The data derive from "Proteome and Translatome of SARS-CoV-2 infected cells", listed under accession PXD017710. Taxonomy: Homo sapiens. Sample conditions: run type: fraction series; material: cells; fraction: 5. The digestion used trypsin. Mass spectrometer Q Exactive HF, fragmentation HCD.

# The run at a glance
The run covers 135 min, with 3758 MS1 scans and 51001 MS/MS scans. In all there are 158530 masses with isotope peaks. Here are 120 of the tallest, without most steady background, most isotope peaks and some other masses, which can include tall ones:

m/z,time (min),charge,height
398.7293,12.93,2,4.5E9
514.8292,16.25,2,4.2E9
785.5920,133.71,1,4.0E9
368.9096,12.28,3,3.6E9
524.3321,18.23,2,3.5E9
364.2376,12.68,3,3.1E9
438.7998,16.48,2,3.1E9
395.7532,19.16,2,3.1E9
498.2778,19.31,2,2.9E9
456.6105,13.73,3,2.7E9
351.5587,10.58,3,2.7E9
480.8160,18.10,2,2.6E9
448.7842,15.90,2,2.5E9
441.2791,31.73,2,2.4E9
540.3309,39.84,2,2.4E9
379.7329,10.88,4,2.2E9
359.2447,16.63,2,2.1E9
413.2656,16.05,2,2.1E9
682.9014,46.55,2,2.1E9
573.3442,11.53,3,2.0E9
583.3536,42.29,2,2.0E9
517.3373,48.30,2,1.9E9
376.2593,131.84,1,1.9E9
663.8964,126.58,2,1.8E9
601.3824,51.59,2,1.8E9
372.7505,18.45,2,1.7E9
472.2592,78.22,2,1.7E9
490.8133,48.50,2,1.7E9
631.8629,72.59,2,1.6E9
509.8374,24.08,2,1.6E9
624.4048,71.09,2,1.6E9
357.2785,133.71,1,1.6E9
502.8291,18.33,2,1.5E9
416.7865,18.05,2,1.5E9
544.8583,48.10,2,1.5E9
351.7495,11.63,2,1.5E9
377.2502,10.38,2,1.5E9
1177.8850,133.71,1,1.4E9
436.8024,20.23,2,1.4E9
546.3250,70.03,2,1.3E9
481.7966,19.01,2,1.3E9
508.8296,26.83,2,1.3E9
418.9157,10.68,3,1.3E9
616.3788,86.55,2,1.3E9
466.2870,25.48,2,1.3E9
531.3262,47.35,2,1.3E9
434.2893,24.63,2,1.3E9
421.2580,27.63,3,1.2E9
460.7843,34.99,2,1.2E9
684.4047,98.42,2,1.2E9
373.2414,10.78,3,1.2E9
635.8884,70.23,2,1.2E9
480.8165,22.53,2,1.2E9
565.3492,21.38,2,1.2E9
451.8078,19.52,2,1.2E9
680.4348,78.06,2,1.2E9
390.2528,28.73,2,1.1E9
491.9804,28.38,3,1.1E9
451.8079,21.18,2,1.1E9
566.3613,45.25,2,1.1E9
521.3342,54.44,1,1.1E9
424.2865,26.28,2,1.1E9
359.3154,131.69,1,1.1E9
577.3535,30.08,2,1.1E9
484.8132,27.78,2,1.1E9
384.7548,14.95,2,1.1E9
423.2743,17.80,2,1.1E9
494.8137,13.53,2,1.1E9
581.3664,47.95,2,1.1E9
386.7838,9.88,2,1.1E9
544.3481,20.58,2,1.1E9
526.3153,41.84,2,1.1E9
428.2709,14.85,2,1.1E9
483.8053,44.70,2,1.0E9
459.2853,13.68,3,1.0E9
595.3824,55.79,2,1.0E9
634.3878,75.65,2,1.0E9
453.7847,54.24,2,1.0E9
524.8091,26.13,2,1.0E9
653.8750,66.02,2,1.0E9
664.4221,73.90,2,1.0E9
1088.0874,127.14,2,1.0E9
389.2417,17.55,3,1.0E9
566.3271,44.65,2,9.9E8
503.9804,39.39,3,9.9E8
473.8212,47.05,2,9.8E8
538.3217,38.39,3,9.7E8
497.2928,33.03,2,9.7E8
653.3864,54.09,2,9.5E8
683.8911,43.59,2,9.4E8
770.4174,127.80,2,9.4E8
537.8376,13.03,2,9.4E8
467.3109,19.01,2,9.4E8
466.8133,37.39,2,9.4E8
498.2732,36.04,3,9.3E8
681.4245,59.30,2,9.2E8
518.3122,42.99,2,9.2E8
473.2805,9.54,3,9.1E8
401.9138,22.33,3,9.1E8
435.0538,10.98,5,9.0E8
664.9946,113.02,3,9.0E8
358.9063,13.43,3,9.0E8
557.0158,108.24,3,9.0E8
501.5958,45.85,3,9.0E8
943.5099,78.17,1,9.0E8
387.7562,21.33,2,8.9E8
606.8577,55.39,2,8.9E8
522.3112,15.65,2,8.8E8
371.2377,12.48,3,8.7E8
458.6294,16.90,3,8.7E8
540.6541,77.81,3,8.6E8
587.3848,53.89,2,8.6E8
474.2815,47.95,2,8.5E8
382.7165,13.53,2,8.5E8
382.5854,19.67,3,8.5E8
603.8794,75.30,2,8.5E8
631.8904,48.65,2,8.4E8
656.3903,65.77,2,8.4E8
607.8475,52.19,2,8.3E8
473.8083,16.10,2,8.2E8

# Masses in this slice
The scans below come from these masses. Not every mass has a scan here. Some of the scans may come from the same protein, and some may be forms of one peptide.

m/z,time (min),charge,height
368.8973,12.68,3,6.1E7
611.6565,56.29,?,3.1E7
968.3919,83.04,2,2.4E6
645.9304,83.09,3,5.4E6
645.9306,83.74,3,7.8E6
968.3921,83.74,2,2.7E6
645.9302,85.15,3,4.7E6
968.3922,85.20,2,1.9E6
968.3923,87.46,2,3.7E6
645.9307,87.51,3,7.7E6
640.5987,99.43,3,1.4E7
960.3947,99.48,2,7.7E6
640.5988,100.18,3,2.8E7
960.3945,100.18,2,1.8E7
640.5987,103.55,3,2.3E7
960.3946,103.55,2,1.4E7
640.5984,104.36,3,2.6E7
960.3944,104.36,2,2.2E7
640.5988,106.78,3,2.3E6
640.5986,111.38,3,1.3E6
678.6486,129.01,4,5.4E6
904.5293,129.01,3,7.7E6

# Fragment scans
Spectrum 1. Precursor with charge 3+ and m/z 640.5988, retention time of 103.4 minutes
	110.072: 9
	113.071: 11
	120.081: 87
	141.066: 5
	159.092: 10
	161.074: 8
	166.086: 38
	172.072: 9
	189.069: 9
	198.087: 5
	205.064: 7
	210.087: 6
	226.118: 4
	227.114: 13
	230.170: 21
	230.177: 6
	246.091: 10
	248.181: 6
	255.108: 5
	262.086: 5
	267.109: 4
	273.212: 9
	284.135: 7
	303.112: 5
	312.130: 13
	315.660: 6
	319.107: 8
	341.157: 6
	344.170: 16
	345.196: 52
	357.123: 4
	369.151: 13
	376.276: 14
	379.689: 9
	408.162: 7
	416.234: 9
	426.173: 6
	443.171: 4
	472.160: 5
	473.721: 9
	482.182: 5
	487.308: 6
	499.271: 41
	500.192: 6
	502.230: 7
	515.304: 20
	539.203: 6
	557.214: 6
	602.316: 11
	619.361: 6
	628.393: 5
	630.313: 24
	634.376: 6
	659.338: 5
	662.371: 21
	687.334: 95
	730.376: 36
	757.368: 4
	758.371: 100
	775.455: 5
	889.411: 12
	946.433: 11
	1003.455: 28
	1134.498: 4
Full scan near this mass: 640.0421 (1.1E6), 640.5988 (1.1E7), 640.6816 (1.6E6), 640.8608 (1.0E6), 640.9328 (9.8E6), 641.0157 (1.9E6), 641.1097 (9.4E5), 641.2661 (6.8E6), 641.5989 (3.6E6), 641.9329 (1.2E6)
Assignment: [TMT6plex]-DPGMGAMGGMGGGM[Oxidation]GGGMF
Probability: 50%
Close rivals: [TMT6plex]-DPGMGAMGGMGGGMGGGM[Oxidation]F, probability 40%; [TMT6plex]-DPGMGAMGGM[Oxidation]GGGMGGGMF, probability 10%
The doubt is over which residue is modified.
Source protein: 60 kDa heat shock protein, mitochondrial (HSPD1, P10809)
Assignments (first sequence): b(6) 758.371 | b(5) 687.334 | imm(F) 120.081 | b(1) 345.196 | b(3) 499.271 | y(1) 166.086 | a(6) 730.376 | b(9) 1003.455 | b(4) 630.313 | tag ion 230.170 | b(7) 889.411 | b(8) 946.433 | a(4) 602.316 | GMG internal 246.091 | GGG internal 172.072 | GM internal 189.069 | GGGM[Oxidation] internal 319.107 | GM-CO internal 161.074 | GM[Oxidation] internal 205.064 | GGMG internal 303.112 | a(5) 659.338 | GGM[Oxidation] internal 262.086 | b(10) 1134.498

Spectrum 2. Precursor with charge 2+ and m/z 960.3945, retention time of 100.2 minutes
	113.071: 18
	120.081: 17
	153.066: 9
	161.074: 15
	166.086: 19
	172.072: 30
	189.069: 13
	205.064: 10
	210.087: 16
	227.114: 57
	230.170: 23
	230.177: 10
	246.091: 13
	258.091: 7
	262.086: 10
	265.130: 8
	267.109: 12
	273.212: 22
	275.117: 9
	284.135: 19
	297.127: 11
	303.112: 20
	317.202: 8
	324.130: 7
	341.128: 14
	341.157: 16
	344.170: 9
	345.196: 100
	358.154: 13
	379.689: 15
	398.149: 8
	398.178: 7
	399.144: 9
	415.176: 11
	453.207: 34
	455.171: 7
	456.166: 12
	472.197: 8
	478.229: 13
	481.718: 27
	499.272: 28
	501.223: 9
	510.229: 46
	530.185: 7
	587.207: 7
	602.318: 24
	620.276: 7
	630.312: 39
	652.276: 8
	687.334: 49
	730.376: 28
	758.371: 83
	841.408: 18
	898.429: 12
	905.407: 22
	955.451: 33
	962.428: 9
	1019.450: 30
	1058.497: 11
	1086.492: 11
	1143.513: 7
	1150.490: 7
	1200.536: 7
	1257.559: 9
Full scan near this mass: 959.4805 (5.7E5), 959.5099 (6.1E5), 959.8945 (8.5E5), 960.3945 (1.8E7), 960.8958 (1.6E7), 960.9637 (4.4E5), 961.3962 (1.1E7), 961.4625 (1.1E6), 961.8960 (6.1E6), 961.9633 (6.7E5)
Assignment: [TMT6plex]-DPGMGAM[Oxidation]GGMGGGMGGGMF
Probability: 99%
Source protein: 60 kDa heat shock protein, mitochondrial (HSPD1, P10809)
Assignments: b(1) 345.196 | b(6) 758.371 | b(5) 687.334 | b(4) 630.312 | b(9)-CH4SO 955.451 | b(9) 1019.450 | GGG internal 172.072 | a(6) 730.376 | b(3) 499.272 | a(4) 602.318 | tag ion 230.170 | b(7) 905.407 | GGMG internal 303.112 | y(1) 166.086 | b(7)-CH4SO 841.408 | imm(F) 120.081 | GMG internal 246.091 | b(8)-CH4SO 898.429 | y(2) 297.127 | b(10)-CH4SO 1086.492 | M[Oxidation]GG internal 262.086 | b(8) 962.428 | b(13)-CH4SO 1257.559 | a(1) 317.202 | b(11)-CH4SO 1143.513 | b(12)-CH4SO 1200.536 | b(10) 1150.490

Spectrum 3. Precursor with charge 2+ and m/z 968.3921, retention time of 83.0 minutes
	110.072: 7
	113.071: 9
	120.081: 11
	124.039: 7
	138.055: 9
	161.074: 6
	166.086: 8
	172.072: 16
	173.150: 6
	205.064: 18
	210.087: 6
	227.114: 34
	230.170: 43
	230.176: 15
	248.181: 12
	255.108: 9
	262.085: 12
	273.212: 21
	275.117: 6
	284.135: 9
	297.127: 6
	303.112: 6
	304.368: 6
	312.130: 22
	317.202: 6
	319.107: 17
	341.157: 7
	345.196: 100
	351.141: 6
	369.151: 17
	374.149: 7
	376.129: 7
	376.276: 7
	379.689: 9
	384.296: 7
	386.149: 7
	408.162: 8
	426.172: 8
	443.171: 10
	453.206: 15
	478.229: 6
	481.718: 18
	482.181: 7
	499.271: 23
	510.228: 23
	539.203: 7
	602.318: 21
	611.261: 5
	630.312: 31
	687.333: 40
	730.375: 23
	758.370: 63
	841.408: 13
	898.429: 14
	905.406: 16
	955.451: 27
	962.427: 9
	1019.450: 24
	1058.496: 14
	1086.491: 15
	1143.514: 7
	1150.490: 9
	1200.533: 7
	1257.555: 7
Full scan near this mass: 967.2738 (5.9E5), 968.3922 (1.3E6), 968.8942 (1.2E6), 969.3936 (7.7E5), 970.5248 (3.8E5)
Compared with scan 2, the neutral mass is about 16.00 Da heavier. Shared peaks include that scan's b(5), b(6), b(7), b(8), b(9), b(10), y(1) and y(2).
Assignment: [TMT6plex]-DPGMGAM[Oxidation]GGMGGGM[Oxidation]GGGMF
Probability: 90%
Close rivals: [TMT6plex]-DPGMGAM[Oxidation]GGMGGGMGGGM[Oxidation]F, probability 5%
The doubt is over which residue is modified.
Source protein: 60 kDa heat shock protein, mitochondrial (HSPD1, P10809)
Assignments (first sequence): b(1) 345.196 | b(6) 758.370 | tag ion 230.170 | b(5) 687.333 | b(4) 630.312 | b(9)-CH4SO 955.451 | b(9) 1019.450 | a(6) 730.375 | b(3) 499.271 | a(4) 602.318 | GGGM[Oxidation] internal 319.107 | GGG internal 172.072 | b(7) 905.406 | b(10)-CH4SO 1086.491 | b(8)-CH4SO 898.429 | b(7)-CH4SO 841.408 | M[Oxidation]GG internal 262.085 | imm(F) 120.081 | b(10) 1150.490 | b(8) 962.427 | y(1) 166.086 | b(11)-CH4SO 1143.514 | b(12)-CH4SO 1200.533 | b(13)-CH4SO 1257.555 | GGMG internal 303.112 | y(2) 297.127 | a(1) 317.202

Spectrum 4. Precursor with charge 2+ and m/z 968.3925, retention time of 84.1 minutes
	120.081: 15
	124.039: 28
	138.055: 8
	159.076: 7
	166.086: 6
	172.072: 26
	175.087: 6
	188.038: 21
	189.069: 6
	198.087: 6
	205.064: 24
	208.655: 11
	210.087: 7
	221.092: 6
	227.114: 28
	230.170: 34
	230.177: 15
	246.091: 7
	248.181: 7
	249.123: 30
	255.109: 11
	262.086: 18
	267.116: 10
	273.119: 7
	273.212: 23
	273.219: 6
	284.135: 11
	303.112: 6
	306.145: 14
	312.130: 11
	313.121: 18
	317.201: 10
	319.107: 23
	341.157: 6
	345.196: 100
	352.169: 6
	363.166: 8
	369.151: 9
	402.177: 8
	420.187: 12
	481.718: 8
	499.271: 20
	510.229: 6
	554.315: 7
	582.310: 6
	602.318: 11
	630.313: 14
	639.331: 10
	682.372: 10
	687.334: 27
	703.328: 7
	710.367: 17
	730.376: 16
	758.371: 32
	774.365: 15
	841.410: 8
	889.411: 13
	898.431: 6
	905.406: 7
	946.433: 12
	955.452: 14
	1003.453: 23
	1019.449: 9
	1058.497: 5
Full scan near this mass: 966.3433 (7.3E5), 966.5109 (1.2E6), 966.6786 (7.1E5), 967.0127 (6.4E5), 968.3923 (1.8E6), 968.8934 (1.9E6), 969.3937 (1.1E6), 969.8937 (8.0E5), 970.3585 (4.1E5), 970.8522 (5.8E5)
Assignment: [TMT6plex]-DPGMGAMGGM[Oxidation]GGGMGGGM[Oxidation]F
Probability: 30%
Close rivals: [TMT6plex]-DPGMGAMGGMGGGM[Oxidation]GGGM[Oxidation]F, probability 25%; [TMT6plex]-DPGMGAM[Oxidation]GGMGGGMGGGM[Oxidation]F, probability 25%; [TMT6plex]-DPGMGAMGGM[Oxidation]GGGM[Oxidation]GGGMF, probability 5%
The doubt is over which residue is modified.
Source protein: 60 kDa heat shock protein, mitochondrial (HSPD1, P10809)
Assignments (first sequence): b(1) 345.196 | tag ion 230.170 | b(6) 758.371 | y(2)-CH4SO 249.123 | b(5) 687.334 | GGG internal 172.072 | b(9) 1003.453 | GGM[Oxidation]G internal 319.107 | b(3) 499.271 | y(2) 313.121 | GGM[Oxidation] internal 262.086 | a(6) 730.376 | imm(F) 120.081 | y(3)-CH4SO 306.145 | b(4) 630.313 | b(7) 889.411 | b(8) 946.433 | y(5)-CH4SO 420.187 | a(4) 602.318 | a(1) 317.201 | y(4)-CH4SO 363.166 | GMG internal 246.091 | GGGM internal 303.112 | y(1) 166.086

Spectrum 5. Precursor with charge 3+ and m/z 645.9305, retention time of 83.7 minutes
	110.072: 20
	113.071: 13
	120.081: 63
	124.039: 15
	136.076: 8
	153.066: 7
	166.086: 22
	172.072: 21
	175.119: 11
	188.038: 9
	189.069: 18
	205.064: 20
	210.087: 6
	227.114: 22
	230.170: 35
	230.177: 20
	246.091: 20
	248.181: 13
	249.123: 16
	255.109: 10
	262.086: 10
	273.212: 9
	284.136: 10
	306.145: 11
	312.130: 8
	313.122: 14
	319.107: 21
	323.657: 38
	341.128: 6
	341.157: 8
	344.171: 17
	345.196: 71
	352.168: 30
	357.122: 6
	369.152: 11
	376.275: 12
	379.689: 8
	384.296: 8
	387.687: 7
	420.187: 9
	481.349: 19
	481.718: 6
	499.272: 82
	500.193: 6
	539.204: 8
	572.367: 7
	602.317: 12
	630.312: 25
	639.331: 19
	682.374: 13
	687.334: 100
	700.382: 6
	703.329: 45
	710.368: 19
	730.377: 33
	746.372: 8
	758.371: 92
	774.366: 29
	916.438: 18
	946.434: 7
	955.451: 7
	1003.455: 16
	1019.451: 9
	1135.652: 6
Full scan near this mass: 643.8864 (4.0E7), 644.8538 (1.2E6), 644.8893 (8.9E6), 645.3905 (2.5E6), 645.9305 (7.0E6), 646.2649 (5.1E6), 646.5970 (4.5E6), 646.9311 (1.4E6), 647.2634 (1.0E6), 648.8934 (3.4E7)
Assignment: [TMT6plex]-DPGMGAMGGM[Oxidation]GGGMGGGM[Oxidation]F
Probability: 40%
Close rivals: [TMT6plex]-DPGMGAMGGMGGGM[Oxidation]GGGM[Oxidation]F, probability 35%; [TMT6plex]-DPGMGAM[Oxidation]GGMGGGMGGGM[Oxidation]F, probability 15%
The doubt is over which residue is modified.
Source protein: 60 kDa heat shock protein, mitochondrial (HSPD1, P10809)
Assignments (first sequence): b(5) 687.334 | b(6) 758.371 | b(3) 499.272 | b(1) 345.196 | imm(F) 120.081 | tag ion 230.170 | a(6) 730.377 | b(4) 630.312 | y(1) 166.086 | GGG internal 172.072 | GGM[Oxidation]G internal 319.107 | GMG internal 246.091 | y(2)-CH4SO 249.123 | b(9) 1003.455 | y(2) 313.122 | a(4) 602.317 | y(3)-CH4SO 306.145 | GGM[Oxidation] internal 262.086 | y(5)-CH4SO 420.187 | b(8) 946.434

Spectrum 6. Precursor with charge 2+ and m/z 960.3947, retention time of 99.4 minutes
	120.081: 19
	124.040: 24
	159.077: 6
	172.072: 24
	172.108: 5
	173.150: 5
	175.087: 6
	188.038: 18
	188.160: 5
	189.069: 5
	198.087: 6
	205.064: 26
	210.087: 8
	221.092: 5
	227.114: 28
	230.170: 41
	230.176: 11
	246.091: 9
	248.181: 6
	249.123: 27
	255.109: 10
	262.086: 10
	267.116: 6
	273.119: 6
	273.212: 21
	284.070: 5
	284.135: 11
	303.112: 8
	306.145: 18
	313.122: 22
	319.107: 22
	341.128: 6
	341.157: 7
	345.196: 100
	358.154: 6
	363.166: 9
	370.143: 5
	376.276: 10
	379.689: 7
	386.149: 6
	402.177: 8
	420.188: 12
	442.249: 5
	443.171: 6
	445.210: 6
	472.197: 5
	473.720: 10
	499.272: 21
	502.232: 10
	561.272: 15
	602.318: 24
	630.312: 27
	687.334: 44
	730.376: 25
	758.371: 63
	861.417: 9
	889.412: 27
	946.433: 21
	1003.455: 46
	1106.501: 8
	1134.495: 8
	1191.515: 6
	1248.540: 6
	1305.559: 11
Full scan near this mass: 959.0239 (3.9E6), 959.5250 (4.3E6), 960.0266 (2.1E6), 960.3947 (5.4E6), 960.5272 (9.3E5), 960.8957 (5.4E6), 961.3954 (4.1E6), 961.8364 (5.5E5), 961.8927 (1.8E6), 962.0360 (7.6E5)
The same precursor as scan 2. A modification may sit on another residue here, which would move the fragments between the two sites. Recurring here: that scan's b(1), b(3), b(4), b(5) and b(6).
Assignment: [TMT6plex]-DPGMGAMGGMGGGMGGGM[Oxidation]F
Probability: 98%
Source protein: 60 kDa heat shock protein, mitochondrial (HSPD1, P10809)
Assignments: b(1) 345.196 | b(6) 758.371 | b(9) 1003.455 | b(5) 687.334 | tag ion 230.170 | y(2)-CH4SO 249.123 | b(4) 630.312 | b(7) 889.412 | GM[Oxidation] internal 205.064 | a(6) 730.376 | GGG internal 172.072 | a(4) 602.318 | y(2) 313.122 | GGGM[Oxidation] internal 319.107 | b(8) 946.433 | b(3) 499.272 | imm(F) 120.081 | y(3)-CH4SO 306.145 | y(5)-CH4SO 420.188 | b(13) 1305.559 | GGM[Oxidation] internal 262.086 | a(7) 861.417 | GMG internal 246.091 | y(4)-CH4SO 363.166 | b(10) 1134.495 | GGMG internal 303.112 | a(10) 1106.501 | b(11) 1191.515 | b(12) 1248.540 | GM internal 189.069 | b(2) 442.249 | y(3) 370.143

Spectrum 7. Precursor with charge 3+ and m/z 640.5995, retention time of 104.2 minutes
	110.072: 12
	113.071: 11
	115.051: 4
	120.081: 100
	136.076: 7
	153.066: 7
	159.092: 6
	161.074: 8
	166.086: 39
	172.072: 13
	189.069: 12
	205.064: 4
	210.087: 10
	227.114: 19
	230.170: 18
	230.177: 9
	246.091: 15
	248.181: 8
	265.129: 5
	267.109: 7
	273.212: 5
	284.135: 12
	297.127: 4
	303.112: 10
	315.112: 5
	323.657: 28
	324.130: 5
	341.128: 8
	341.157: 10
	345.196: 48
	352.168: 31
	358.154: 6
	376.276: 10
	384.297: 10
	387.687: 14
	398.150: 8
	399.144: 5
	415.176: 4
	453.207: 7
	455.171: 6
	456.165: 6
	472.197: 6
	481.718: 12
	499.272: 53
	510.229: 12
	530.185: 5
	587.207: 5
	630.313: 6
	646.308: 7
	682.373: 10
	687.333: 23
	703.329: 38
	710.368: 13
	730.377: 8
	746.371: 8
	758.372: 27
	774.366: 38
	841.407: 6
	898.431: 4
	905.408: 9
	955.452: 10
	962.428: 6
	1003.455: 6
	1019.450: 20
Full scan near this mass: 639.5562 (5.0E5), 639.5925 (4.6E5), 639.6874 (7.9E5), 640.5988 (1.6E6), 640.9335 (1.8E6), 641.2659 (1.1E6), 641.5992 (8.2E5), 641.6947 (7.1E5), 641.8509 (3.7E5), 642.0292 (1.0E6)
Same neutral mass as scan 2, at another charge, but 4 min later. A modification may sit on another residue here, which would move the fragments between the two sites. Recurring here: scan 2's b(1), b(3), b(7), b(8), b(9), y(1) and y(2).
Assignment: [TMT6plex]-DPGM[Oxidation]GAMGGMGGGMGGGMF
Probability: 99%
Source protein: 60 kDa heat shock protein, mitochondrial (HSPD1, P10809)
Assignments: imm(F) 120.081 | b(3) 499.272 | b(1) 345.196 | y(1) 166.086 | b(5) 703.329 | b(6) 774.366 | b(9) 1019.450 | tag ion 230.170 | MGG internal 246.091 | GGG internal 172.072 | b(6)-CH4SO 710.368 | MG internal 189.069 | GGMG internal 303.112 | b(9)-CH4SO 955.452 | b(7) 905.408 | MG-CO internal 161.074 | a(6) 746.371 | b(4) 646.308 | b(8) 962.428 | b(7)-CH4SO 841.407 | GG internal 115.051 | b(8)-CH4SO 898.431 | y(2) 297.127 | GM[Oxidation] internal 205.064

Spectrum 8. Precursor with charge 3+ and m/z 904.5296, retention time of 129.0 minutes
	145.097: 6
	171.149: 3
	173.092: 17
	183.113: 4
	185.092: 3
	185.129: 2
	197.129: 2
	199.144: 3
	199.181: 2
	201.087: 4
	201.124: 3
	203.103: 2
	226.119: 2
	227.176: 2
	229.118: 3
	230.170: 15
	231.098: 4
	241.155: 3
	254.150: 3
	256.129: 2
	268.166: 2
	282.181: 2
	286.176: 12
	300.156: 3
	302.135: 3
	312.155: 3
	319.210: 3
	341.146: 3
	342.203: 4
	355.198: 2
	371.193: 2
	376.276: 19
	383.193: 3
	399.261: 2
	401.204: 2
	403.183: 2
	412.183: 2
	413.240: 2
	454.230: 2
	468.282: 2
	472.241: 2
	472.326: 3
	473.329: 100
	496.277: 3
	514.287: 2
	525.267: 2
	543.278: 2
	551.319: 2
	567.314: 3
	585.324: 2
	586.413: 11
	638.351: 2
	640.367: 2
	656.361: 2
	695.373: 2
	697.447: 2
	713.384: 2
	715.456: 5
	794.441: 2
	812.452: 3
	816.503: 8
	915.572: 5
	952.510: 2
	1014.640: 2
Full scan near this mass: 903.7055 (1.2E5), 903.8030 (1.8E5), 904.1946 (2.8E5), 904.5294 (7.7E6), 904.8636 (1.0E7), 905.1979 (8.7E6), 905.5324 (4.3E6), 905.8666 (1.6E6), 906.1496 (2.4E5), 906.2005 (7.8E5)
Assignment: TALLDAAGVASLLTTAEVVVTEIPK[TMT6plex]
Probability: 99%
Source protein: 60 kDa heat shock protein, mitochondrial (HSPD1, P10809)
Assignments: y(2) 473.329 | y(1) 376.276 | b(2) 173.092 | tag ion 230.170 | b(3) 286.176 | y(3) 586.413 | y(5) 816.503 | a(2) 145.097 | y(4) 715.456 | y(6) 915.572 | LLD internal 342.203 | TE internal 231.098 | SL-H2O internal 183.113 | AE internal 201.087 | LDA internal 300.156 | SL internal 201.124 | TAE internal 302.135 | b(9) 812.452 | VV-CO internal 171.149 | b(5)-H2O 496.277 | b(6)-H2O 567.314 | VV internal 199.144 | TT-H2O internal 185.092 | LD internal 229.118 | b(7) 656.361 | TAEV internal 401.204 | b(8) 713.384 | b(4) 399.261 | LL-CO internal 199.181 | b(5) 514.287 | b(8)-H2O 695.373 | LL internal 227.176 | ALLD internal 413.240 | b(7)-H2O 638.351 | b(6) 585.324 | TTAE internal 403.183 | y(7) 1014.640 | TT internal 203.103 | b(11)-H2O 952.510 | b(3)-H2O 268.166 | LDAA internal 371.193 | b(9)-H2O 794.441 | y(4)-H2O 697.447 | AL internal 185.129

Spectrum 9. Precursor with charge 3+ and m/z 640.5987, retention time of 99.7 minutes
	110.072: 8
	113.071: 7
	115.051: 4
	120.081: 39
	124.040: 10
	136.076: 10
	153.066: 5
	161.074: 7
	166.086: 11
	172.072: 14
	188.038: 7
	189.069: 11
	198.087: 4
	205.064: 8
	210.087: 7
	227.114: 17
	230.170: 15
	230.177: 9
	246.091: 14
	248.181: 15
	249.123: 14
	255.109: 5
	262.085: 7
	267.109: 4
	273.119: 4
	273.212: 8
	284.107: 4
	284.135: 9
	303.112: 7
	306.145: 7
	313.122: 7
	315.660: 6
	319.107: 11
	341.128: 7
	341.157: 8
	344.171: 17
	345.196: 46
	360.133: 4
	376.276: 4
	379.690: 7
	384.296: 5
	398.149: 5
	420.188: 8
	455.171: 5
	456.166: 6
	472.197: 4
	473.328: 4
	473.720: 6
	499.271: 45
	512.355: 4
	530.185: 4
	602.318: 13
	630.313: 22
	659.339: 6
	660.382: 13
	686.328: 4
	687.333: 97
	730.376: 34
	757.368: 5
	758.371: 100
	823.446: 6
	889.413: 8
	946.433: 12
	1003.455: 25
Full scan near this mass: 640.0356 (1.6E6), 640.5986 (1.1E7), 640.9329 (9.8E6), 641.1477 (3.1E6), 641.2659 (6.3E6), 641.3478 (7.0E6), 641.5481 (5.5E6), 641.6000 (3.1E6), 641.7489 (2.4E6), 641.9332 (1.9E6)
The same neutral mass as scan 2, in a different charge state. A modification may sit on another residue here, which would move the fragments between the two sites. The peaks in common include scan 2's b(1), b(3), b(4), b(5), b(6) and y(1).
Assignment: [TMT6plex]-DPGMGAMGGMGGGMGGGM[Oxidation]F
Probability: 80%
Close rivals: [TMT6plex]-DPGMGAMGGM[Oxidation]GGGMGGGMF, probability 10%; [TMT6plex]-DPGMGAMGGMGGGM[Oxidation]GGGMF, probability 10%
The doubt is over which residue is modified.
Source protein: 60 kDa heat shock protein, mitochondrial (HSPD1, P10809)
Assignments (first sequence): b(6) 758.371 | b(5) 687.333 | b(1) 345.196 | b(3) 499.271 | imm(F) 120.081 | a(6) 730.376 | b(9) 1003.455 | b(4) 630.313 | tag ion 230.170 | y(2)-CH4SO 249.123 | GMG internal 246.091 | GGG internal 172.072 | a(4) 602.318 | b(8) 946.433 | y(1) 166.086 | GM internal 189.069 | GGGM[Oxidation] internal 319.107 | b(7) 889.413 | y(5)-CH4SO 420.188 | GM[Oxidation] internal 205.064 | GM-CO internal 161.074 | GGMG internal 303.112 | y(2) 313.122 | GGM[Oxidation] internal 262.085 | y(3)-CH4SO 306.145 | a(5) 659.339 | GG internal 115.051

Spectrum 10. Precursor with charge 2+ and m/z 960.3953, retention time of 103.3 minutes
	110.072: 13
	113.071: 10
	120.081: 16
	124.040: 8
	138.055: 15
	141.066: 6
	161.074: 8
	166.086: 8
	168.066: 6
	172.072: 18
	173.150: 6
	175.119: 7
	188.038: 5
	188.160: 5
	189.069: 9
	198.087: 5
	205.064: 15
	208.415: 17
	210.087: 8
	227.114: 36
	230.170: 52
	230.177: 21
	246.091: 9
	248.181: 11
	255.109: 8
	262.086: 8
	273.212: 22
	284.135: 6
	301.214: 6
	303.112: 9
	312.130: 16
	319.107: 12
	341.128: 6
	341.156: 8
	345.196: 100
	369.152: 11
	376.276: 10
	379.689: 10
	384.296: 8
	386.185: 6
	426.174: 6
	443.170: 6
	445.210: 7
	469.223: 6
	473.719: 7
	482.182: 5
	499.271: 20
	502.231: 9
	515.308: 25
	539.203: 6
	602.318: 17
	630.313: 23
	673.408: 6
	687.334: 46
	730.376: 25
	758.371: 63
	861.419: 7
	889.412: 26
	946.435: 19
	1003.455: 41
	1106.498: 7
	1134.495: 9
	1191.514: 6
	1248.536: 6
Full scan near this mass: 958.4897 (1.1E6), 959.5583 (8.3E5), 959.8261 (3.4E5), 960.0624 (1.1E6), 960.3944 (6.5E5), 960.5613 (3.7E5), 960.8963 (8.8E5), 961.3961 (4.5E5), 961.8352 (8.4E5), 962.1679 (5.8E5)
The same neutral mass as scan 7, in a different charge state. A modification may sit on another residue here, which would move the fragments between the two sites. The peaks in common include that scan's b(1), b(3) and y(1).
Assignment: [TMT6plex]-DPGMGAMGGMGGGM[Oxidation]GGGMF
Probability: 50%
Close rivals: [TMT6plex]-DPGMGAMGGMGGGMGGGM[Oxidation]F, probability 45%
The doubt is over which residue is modified.
Source protein: 60 kDa heat shock protein, mitochondrial (HSPD1, P10809)
Assignments (first sequence): b(1) 345.196 | b(6) 758.371 | tag ion 230.170 | b(5) 687.334 | b(9) 1003.455 | b(7) 889.412 | a(6) 730.376 | b(4) 630.313 | b(3) 499.271 | b(8) 946.435 | GGG internal 172.072 | a(4) 602.318 | imm(F) 120.081 | GGGM[Oxidation] internal 319.107 | GGMG internal 303.112 | GMG internal 246.091 | b(10) 1134.495 | y(1) 166.086 | GGM[Oxidation] internal 262.086 | a(10) 1106.498 | a(7) 861.419 | b(11) 1191.514 | b(12) 1248.536

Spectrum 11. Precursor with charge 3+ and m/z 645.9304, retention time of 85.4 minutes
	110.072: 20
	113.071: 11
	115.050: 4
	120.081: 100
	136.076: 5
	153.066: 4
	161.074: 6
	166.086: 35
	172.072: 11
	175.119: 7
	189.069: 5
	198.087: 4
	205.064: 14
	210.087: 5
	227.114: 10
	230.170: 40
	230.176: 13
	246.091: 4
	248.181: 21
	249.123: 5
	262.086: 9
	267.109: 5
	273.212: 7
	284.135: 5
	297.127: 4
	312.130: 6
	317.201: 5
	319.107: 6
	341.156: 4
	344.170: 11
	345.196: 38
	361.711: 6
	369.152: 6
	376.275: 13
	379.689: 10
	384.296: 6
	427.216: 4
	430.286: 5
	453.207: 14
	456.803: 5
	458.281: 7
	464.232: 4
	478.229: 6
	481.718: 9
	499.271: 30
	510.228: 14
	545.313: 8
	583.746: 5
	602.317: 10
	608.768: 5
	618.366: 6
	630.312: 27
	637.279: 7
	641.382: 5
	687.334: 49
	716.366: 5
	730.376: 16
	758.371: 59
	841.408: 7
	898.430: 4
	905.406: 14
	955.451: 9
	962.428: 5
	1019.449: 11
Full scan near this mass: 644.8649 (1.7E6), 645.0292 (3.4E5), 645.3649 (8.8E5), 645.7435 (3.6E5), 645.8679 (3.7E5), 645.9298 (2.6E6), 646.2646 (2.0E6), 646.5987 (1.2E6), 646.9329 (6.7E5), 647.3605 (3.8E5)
Same neutral mass as scan 3, at another charge, but 2 min later. A modification may sit on another residue here, which would move the fragments between the two sites. Recurring here: that scan's b(4), b(5), b(6), b(7), b(8), b(9), y(1) and y(2).
Assignment: [TMT6plex]-DPGMGAM[Oxidation]GGM[Oxidation]GGGMGGGMF
Probability: 90%
Close rivals: [TMT6plex]-DPGMGAM[Oxidation]GGMGGGM[Oxidation]GGGMF, probability 10%
The doubt is over which residue is modified.
Source protein: 60 kDa heat shock protein, mitochondrial (HSPD1, P10809)
Assignments (first sequence): imm(F) 120.081 | b(6) 758.371 | b(5) 687.334 | tag ion 230.170 | b(1) 345.196 | y(1) 166.086 | b(3) 499.271 | b(4) 630.312 | a(6) 730.376 | M[Oxidation]G internal 205.064 | b(7) 905.406 | b(9) 1019.449 | GGG internal 172.072 | a(4) 602.317 | M[Oxidation]GG internal 262.086 | b(9)-CH4SO 955.451 | b(7)-CH4SO 841.408 | GGM[Oxidation]G internal 319.107 | GM-CO internal 161.074 | b(8) 962.428 | GM internal 189.069 | a(1) 317.201 | GMG internal 246.091 | y(2) 297.127 | b(8)-CH4SO 898.430 | GG internal 115.050

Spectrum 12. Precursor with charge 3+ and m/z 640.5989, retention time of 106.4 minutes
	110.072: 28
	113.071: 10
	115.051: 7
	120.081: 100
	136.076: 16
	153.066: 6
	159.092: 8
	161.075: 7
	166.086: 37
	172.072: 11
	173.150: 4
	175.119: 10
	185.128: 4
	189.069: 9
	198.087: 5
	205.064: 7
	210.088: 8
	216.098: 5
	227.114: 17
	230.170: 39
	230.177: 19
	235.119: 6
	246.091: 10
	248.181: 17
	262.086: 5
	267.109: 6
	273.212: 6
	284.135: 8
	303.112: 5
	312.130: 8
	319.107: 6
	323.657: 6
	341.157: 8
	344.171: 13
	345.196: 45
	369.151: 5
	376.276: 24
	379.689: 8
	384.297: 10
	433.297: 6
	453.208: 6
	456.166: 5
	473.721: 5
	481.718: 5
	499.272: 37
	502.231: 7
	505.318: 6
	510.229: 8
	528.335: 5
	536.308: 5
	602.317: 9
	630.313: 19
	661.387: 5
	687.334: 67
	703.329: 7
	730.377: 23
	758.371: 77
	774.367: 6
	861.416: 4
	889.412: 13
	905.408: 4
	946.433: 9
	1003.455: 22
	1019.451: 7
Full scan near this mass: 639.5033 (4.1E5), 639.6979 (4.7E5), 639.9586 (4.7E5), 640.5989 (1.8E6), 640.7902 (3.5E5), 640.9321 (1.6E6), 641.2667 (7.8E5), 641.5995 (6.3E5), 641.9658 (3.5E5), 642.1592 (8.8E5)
Assignment: [TMT6plex]-DPGMGAMGGM[Oxidation]GGGMGGGMF
Probability: 40%
Close rivals: [TMT6plex]-DPGMGAMGGMGGGM[Oxidation]GGGMF, probability 30%; [TMT6plex]-DPGMGAMGGMGGGMGGGM[Oxidation]F, probability 25%
The doubt is over which residue is modified.
Source protein: 60 kDa heat shock protein, mitochondrial (HSPD1, P10809)
Assignments (first sequence): imm(F) 120.081 | b(6) 758.371 | b(5) 687.334 | b(1) 345.196 | tag ion 230.170 | b(3) 499.272 | y(1) 166.086 | a(6) 730.377 | b(9) 1003.455 | b(4) 630.313 | b(7) 889.412 | GGG internal 172.072 | GMG internal 246.091 | b(8) 946.433 | a(4) 602.317 | GM internal 189.069 | GM[Oxidation] internal 205.064 | GG internal 115.051 | GM-CO internal 161.075 | GGM[Oxidation]G internal 319.107 | GGM[Oxidation] internal 262.086 | GGGM internal 303.112 | a(7) 861.416

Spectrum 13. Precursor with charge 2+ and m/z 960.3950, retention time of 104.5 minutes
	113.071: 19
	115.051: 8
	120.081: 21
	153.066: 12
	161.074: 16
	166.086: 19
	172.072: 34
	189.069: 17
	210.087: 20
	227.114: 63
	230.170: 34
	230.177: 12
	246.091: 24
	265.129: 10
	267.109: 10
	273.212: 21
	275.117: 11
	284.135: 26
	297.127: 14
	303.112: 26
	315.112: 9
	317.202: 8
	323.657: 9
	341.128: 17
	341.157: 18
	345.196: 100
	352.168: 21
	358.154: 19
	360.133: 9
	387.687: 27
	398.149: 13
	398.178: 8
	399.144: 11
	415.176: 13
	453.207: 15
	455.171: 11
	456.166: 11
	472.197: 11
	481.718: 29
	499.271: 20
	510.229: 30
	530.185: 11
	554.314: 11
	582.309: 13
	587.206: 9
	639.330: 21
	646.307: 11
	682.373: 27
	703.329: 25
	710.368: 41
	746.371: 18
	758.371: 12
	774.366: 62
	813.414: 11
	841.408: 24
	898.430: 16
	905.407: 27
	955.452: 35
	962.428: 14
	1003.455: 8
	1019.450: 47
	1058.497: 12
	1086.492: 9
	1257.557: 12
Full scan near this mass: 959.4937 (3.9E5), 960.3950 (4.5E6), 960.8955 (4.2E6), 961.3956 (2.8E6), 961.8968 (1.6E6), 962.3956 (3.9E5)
The same precursor as scan 2, but 4 min later. A modification may sit on another residue here, which would move the fragments between the two sites. Shared peaks include scan 2's b(1), b(3), b(7), b(8), b(9), y(1) and y(2).
Assignment: [TMT6plex]-DPGM[Oxidation]GAMGGMGGGMGGGMF
Probability: 99%
Source protein: 60 kDa heat shock protein, mitochondrial (HSPD1, P10809)
Assignments: b(1) 345.196 | b(6) 774.366 | b(9) 1019.450 | b(6)-CH4SO 710.368 | b(9)-CH4SO 955.452 | GGG internal 172.072 | tag ion 230.170 | b(7) 905.407 | GGMG internal 303.112 | b(5) 703.329 | b(7)-CH4SO 841.408 | MGG internal 246.091 | b(5)-CH4SO 639.330 | imm(F) 120.081 | b(3) 499.271 | y(1) 166.086 | a(6) 746.371 | b(8)-CH4SO 898.430 | b(8) 962.428 | y(2) 297.127 | b(4)-CH4SO 582.309 | b(13)-CH4SO 1257.557 | b(4) 646.307 | b(10)-CH4SO 1086.492 | a(1) 317.202

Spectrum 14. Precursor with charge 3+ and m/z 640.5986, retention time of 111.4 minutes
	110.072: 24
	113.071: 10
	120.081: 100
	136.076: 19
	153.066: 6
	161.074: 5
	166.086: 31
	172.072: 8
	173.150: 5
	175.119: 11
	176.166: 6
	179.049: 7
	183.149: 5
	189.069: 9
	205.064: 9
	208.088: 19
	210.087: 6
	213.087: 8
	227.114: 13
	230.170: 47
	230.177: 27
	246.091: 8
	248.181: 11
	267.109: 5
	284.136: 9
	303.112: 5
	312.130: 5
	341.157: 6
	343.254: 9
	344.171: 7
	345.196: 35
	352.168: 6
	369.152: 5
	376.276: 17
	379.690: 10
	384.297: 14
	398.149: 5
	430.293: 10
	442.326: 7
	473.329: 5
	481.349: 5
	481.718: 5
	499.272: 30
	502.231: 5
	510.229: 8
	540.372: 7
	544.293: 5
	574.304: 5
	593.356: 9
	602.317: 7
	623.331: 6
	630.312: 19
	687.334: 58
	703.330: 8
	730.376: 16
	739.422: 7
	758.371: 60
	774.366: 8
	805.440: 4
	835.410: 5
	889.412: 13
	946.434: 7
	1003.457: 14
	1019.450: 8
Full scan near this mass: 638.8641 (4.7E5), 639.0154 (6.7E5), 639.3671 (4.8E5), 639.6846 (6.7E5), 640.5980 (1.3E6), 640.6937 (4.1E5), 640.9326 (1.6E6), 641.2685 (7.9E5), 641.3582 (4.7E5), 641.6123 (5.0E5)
Assignment: [TMT6plex]-DPGMGAMGGM[Oxidation]GGGMGGGMF
Probability: 35%
Close rivals: [TMT6plex]-DPGMGAMGGMGGGM[Oxidation]GGGMF, probability 30%; [TMT6plex]-DPGMGAMGGMGGGMGGGM[Oxidation]F, probability 30%
The doubt is over which residue is modified.
Source protein: 60 kDa heat shock protein, mitochondrial (HSPD1, P10809)
Assignments (first sequence): imm(F) 120.081 | b(6) 758.371 | b(5) 687.334 | tag ion 230.170 | b(1) 345.196 | y(1) 166.086 | b(3) 499.272 | b(4) 630.312 | a(6) 730.376 | b(9) 1003.457 | b(7) 889.412 | GM internal 189.069 | GM[Oxidation] internal 205.064 | GGG internal 172.072 | GMG internal 246.091 | a(4) 602.317 | b(8) 946.434 | GGGM internal 303.112 | GM-CO internal 161.074

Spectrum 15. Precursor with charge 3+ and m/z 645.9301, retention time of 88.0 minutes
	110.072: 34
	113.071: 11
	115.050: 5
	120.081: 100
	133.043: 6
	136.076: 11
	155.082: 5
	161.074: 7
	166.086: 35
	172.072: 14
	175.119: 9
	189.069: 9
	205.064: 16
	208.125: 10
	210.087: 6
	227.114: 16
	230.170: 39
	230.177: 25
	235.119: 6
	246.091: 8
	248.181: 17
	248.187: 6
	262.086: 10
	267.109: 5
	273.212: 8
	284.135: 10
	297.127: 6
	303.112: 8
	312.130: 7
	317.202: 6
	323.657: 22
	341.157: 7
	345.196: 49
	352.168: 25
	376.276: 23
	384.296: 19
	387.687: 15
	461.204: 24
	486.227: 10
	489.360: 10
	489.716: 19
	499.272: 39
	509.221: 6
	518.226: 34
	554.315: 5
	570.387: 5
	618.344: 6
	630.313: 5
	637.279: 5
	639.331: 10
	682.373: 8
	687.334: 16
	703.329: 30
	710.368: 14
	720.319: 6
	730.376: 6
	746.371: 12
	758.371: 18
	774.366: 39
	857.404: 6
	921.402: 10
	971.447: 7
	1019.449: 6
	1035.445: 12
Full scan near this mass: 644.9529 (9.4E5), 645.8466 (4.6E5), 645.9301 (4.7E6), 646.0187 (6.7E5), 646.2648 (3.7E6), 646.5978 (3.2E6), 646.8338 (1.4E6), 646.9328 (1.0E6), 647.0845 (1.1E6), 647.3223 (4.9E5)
Same precursor as scan 11, but 3 min later. A modification may sit on another residue here, which would move the fragments between the two sites. Shared peaks include that scan's b(1), b(3), y(1) and y(2).
Assignment: [TMT6plex]-DPGM[Oxidation]GAM[Oxidation]GGMGGGMGGGMF
Probability: 90%
Source protein: 60 kDa heat shock protein, mitochondrial (HSPD1, P10809)
Assignments: imm(F) 120.081 | b(1) 345.196 | b(3) 499.272 | b(6) 774.366 | tag ion 230.170 | y(1) 166.086 | b(5) 703.329 | GGG internal 172.072 | b(6)-CH4SO 710.368 | a(6) 746.371 | b(9) 1035.445 | GM[Oxidation]G internal 262.086 | b(7) 921.402 | b(5)-CH4SO 639.331 | GGMG internal 303.112 | GGM internal 246.091 | b(9)-CH4SO 971.447 | b(7)-CH4SO 857.404 | a(1) 317.202 | y(2) 297.127

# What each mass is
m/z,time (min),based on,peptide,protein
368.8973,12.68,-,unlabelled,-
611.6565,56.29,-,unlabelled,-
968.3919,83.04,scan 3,[TMT6plex]-DPGMGAM[Oxidation]GGMGGGM[Oxidation]GGGMF (site uncertain),HSPD1
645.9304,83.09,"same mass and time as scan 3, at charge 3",[TMT6plex]-DPGMGAM[Oxidation]GGMGGGM[Oxidation]GGGMF (site uncertain),HSPD1
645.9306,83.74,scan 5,[TMT6plex]-DPGMGAMGGM[Oxidation]GGGMGGGM[Oxidation]F (site uncertain),HSPD1
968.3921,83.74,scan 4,[TMT6plex]-DPGMGAMGGM[Oxidation]GGGMGGGM[Oxidation]F (site uncertain),HSPD1
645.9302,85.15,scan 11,[TMT6plex]-DPGMGAM[Oxidation]GGM[Oxidation]GGGMGGGMF (site uncertain),HSPD1
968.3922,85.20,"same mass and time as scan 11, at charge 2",[TMT6plex]-DPGMGAM[Oxidation]GGM[Oxidation]GGGMGGGMF (site uncertain),HSPD1
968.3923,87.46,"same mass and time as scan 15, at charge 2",[TMT6plex]-DPGM[Oxidation]GAM[Oxidation]GGMGGGMGGGMF,HSPD1
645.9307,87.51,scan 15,[TMT6plex]-DPGM[Oxidation]GAM[Oxidation]GGMGGGMGGGMF,HSPD1
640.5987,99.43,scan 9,[TMT6plex]-DPGMGAMGGMGGGMGGGM[Oxidation]F (site uncertain),HSPD1
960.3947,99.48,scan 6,[TMT6plex]-DPGMGAMGGMGGGMGGGM[Oxidation]F,HSPD1
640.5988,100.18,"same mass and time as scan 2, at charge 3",[TMT6plex]-DPGMGAM[Oxidation]GGMGGGMGGGMF,HSPD1
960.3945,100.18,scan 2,[TMT6plex]-DPGMGAM[Oxidation]GGMGGGMGGGMF,HSPD1
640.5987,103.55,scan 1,[TMT6plex]-DPGMGAMGGMGGGM[Oxidation]GGGMF (site uncertain),HSPD1
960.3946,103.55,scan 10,[TMT6plex]-DPGMGAMGGMGGGM[Oxidation]GGGMF (site uncertain),HSPD1
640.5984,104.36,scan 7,[TMT6plex]-DPGM[Oxidation]GAMGGMGGGMGGGMF,HSPD1
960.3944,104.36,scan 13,[TMT6plex]-DPGM[Oxidation]GAMGGMGGGMGGGMF,HSPD1
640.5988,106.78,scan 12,[TMT6plex]-DPGMGAMGGM[Oxidation]GGGMGGGMF (site uncertain),HSPD1
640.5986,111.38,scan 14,[TMT6plex]-DPGMGAMGGM[Oxidation]GGGMGGGMF (site uncertain),HSPD1
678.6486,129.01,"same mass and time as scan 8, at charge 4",TALLDAAGVASLLTTAEVVVTEIPK[TMT6plex],HSPD1
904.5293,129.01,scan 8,TALLDAAGVASLLTTAEVVVTEIPK[TMT6plex],HSPD1

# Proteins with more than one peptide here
- Scans 1, 2, 3, 4, 5, 6, 7, 8, 9, 10, 11, 12, 13, 14 and 15: 2 peptides of 60 kDa heat shock protein, mitochondrial (HSPD1, P10809). These scans cover residues 527-551 and 555-573 of its 573 residues.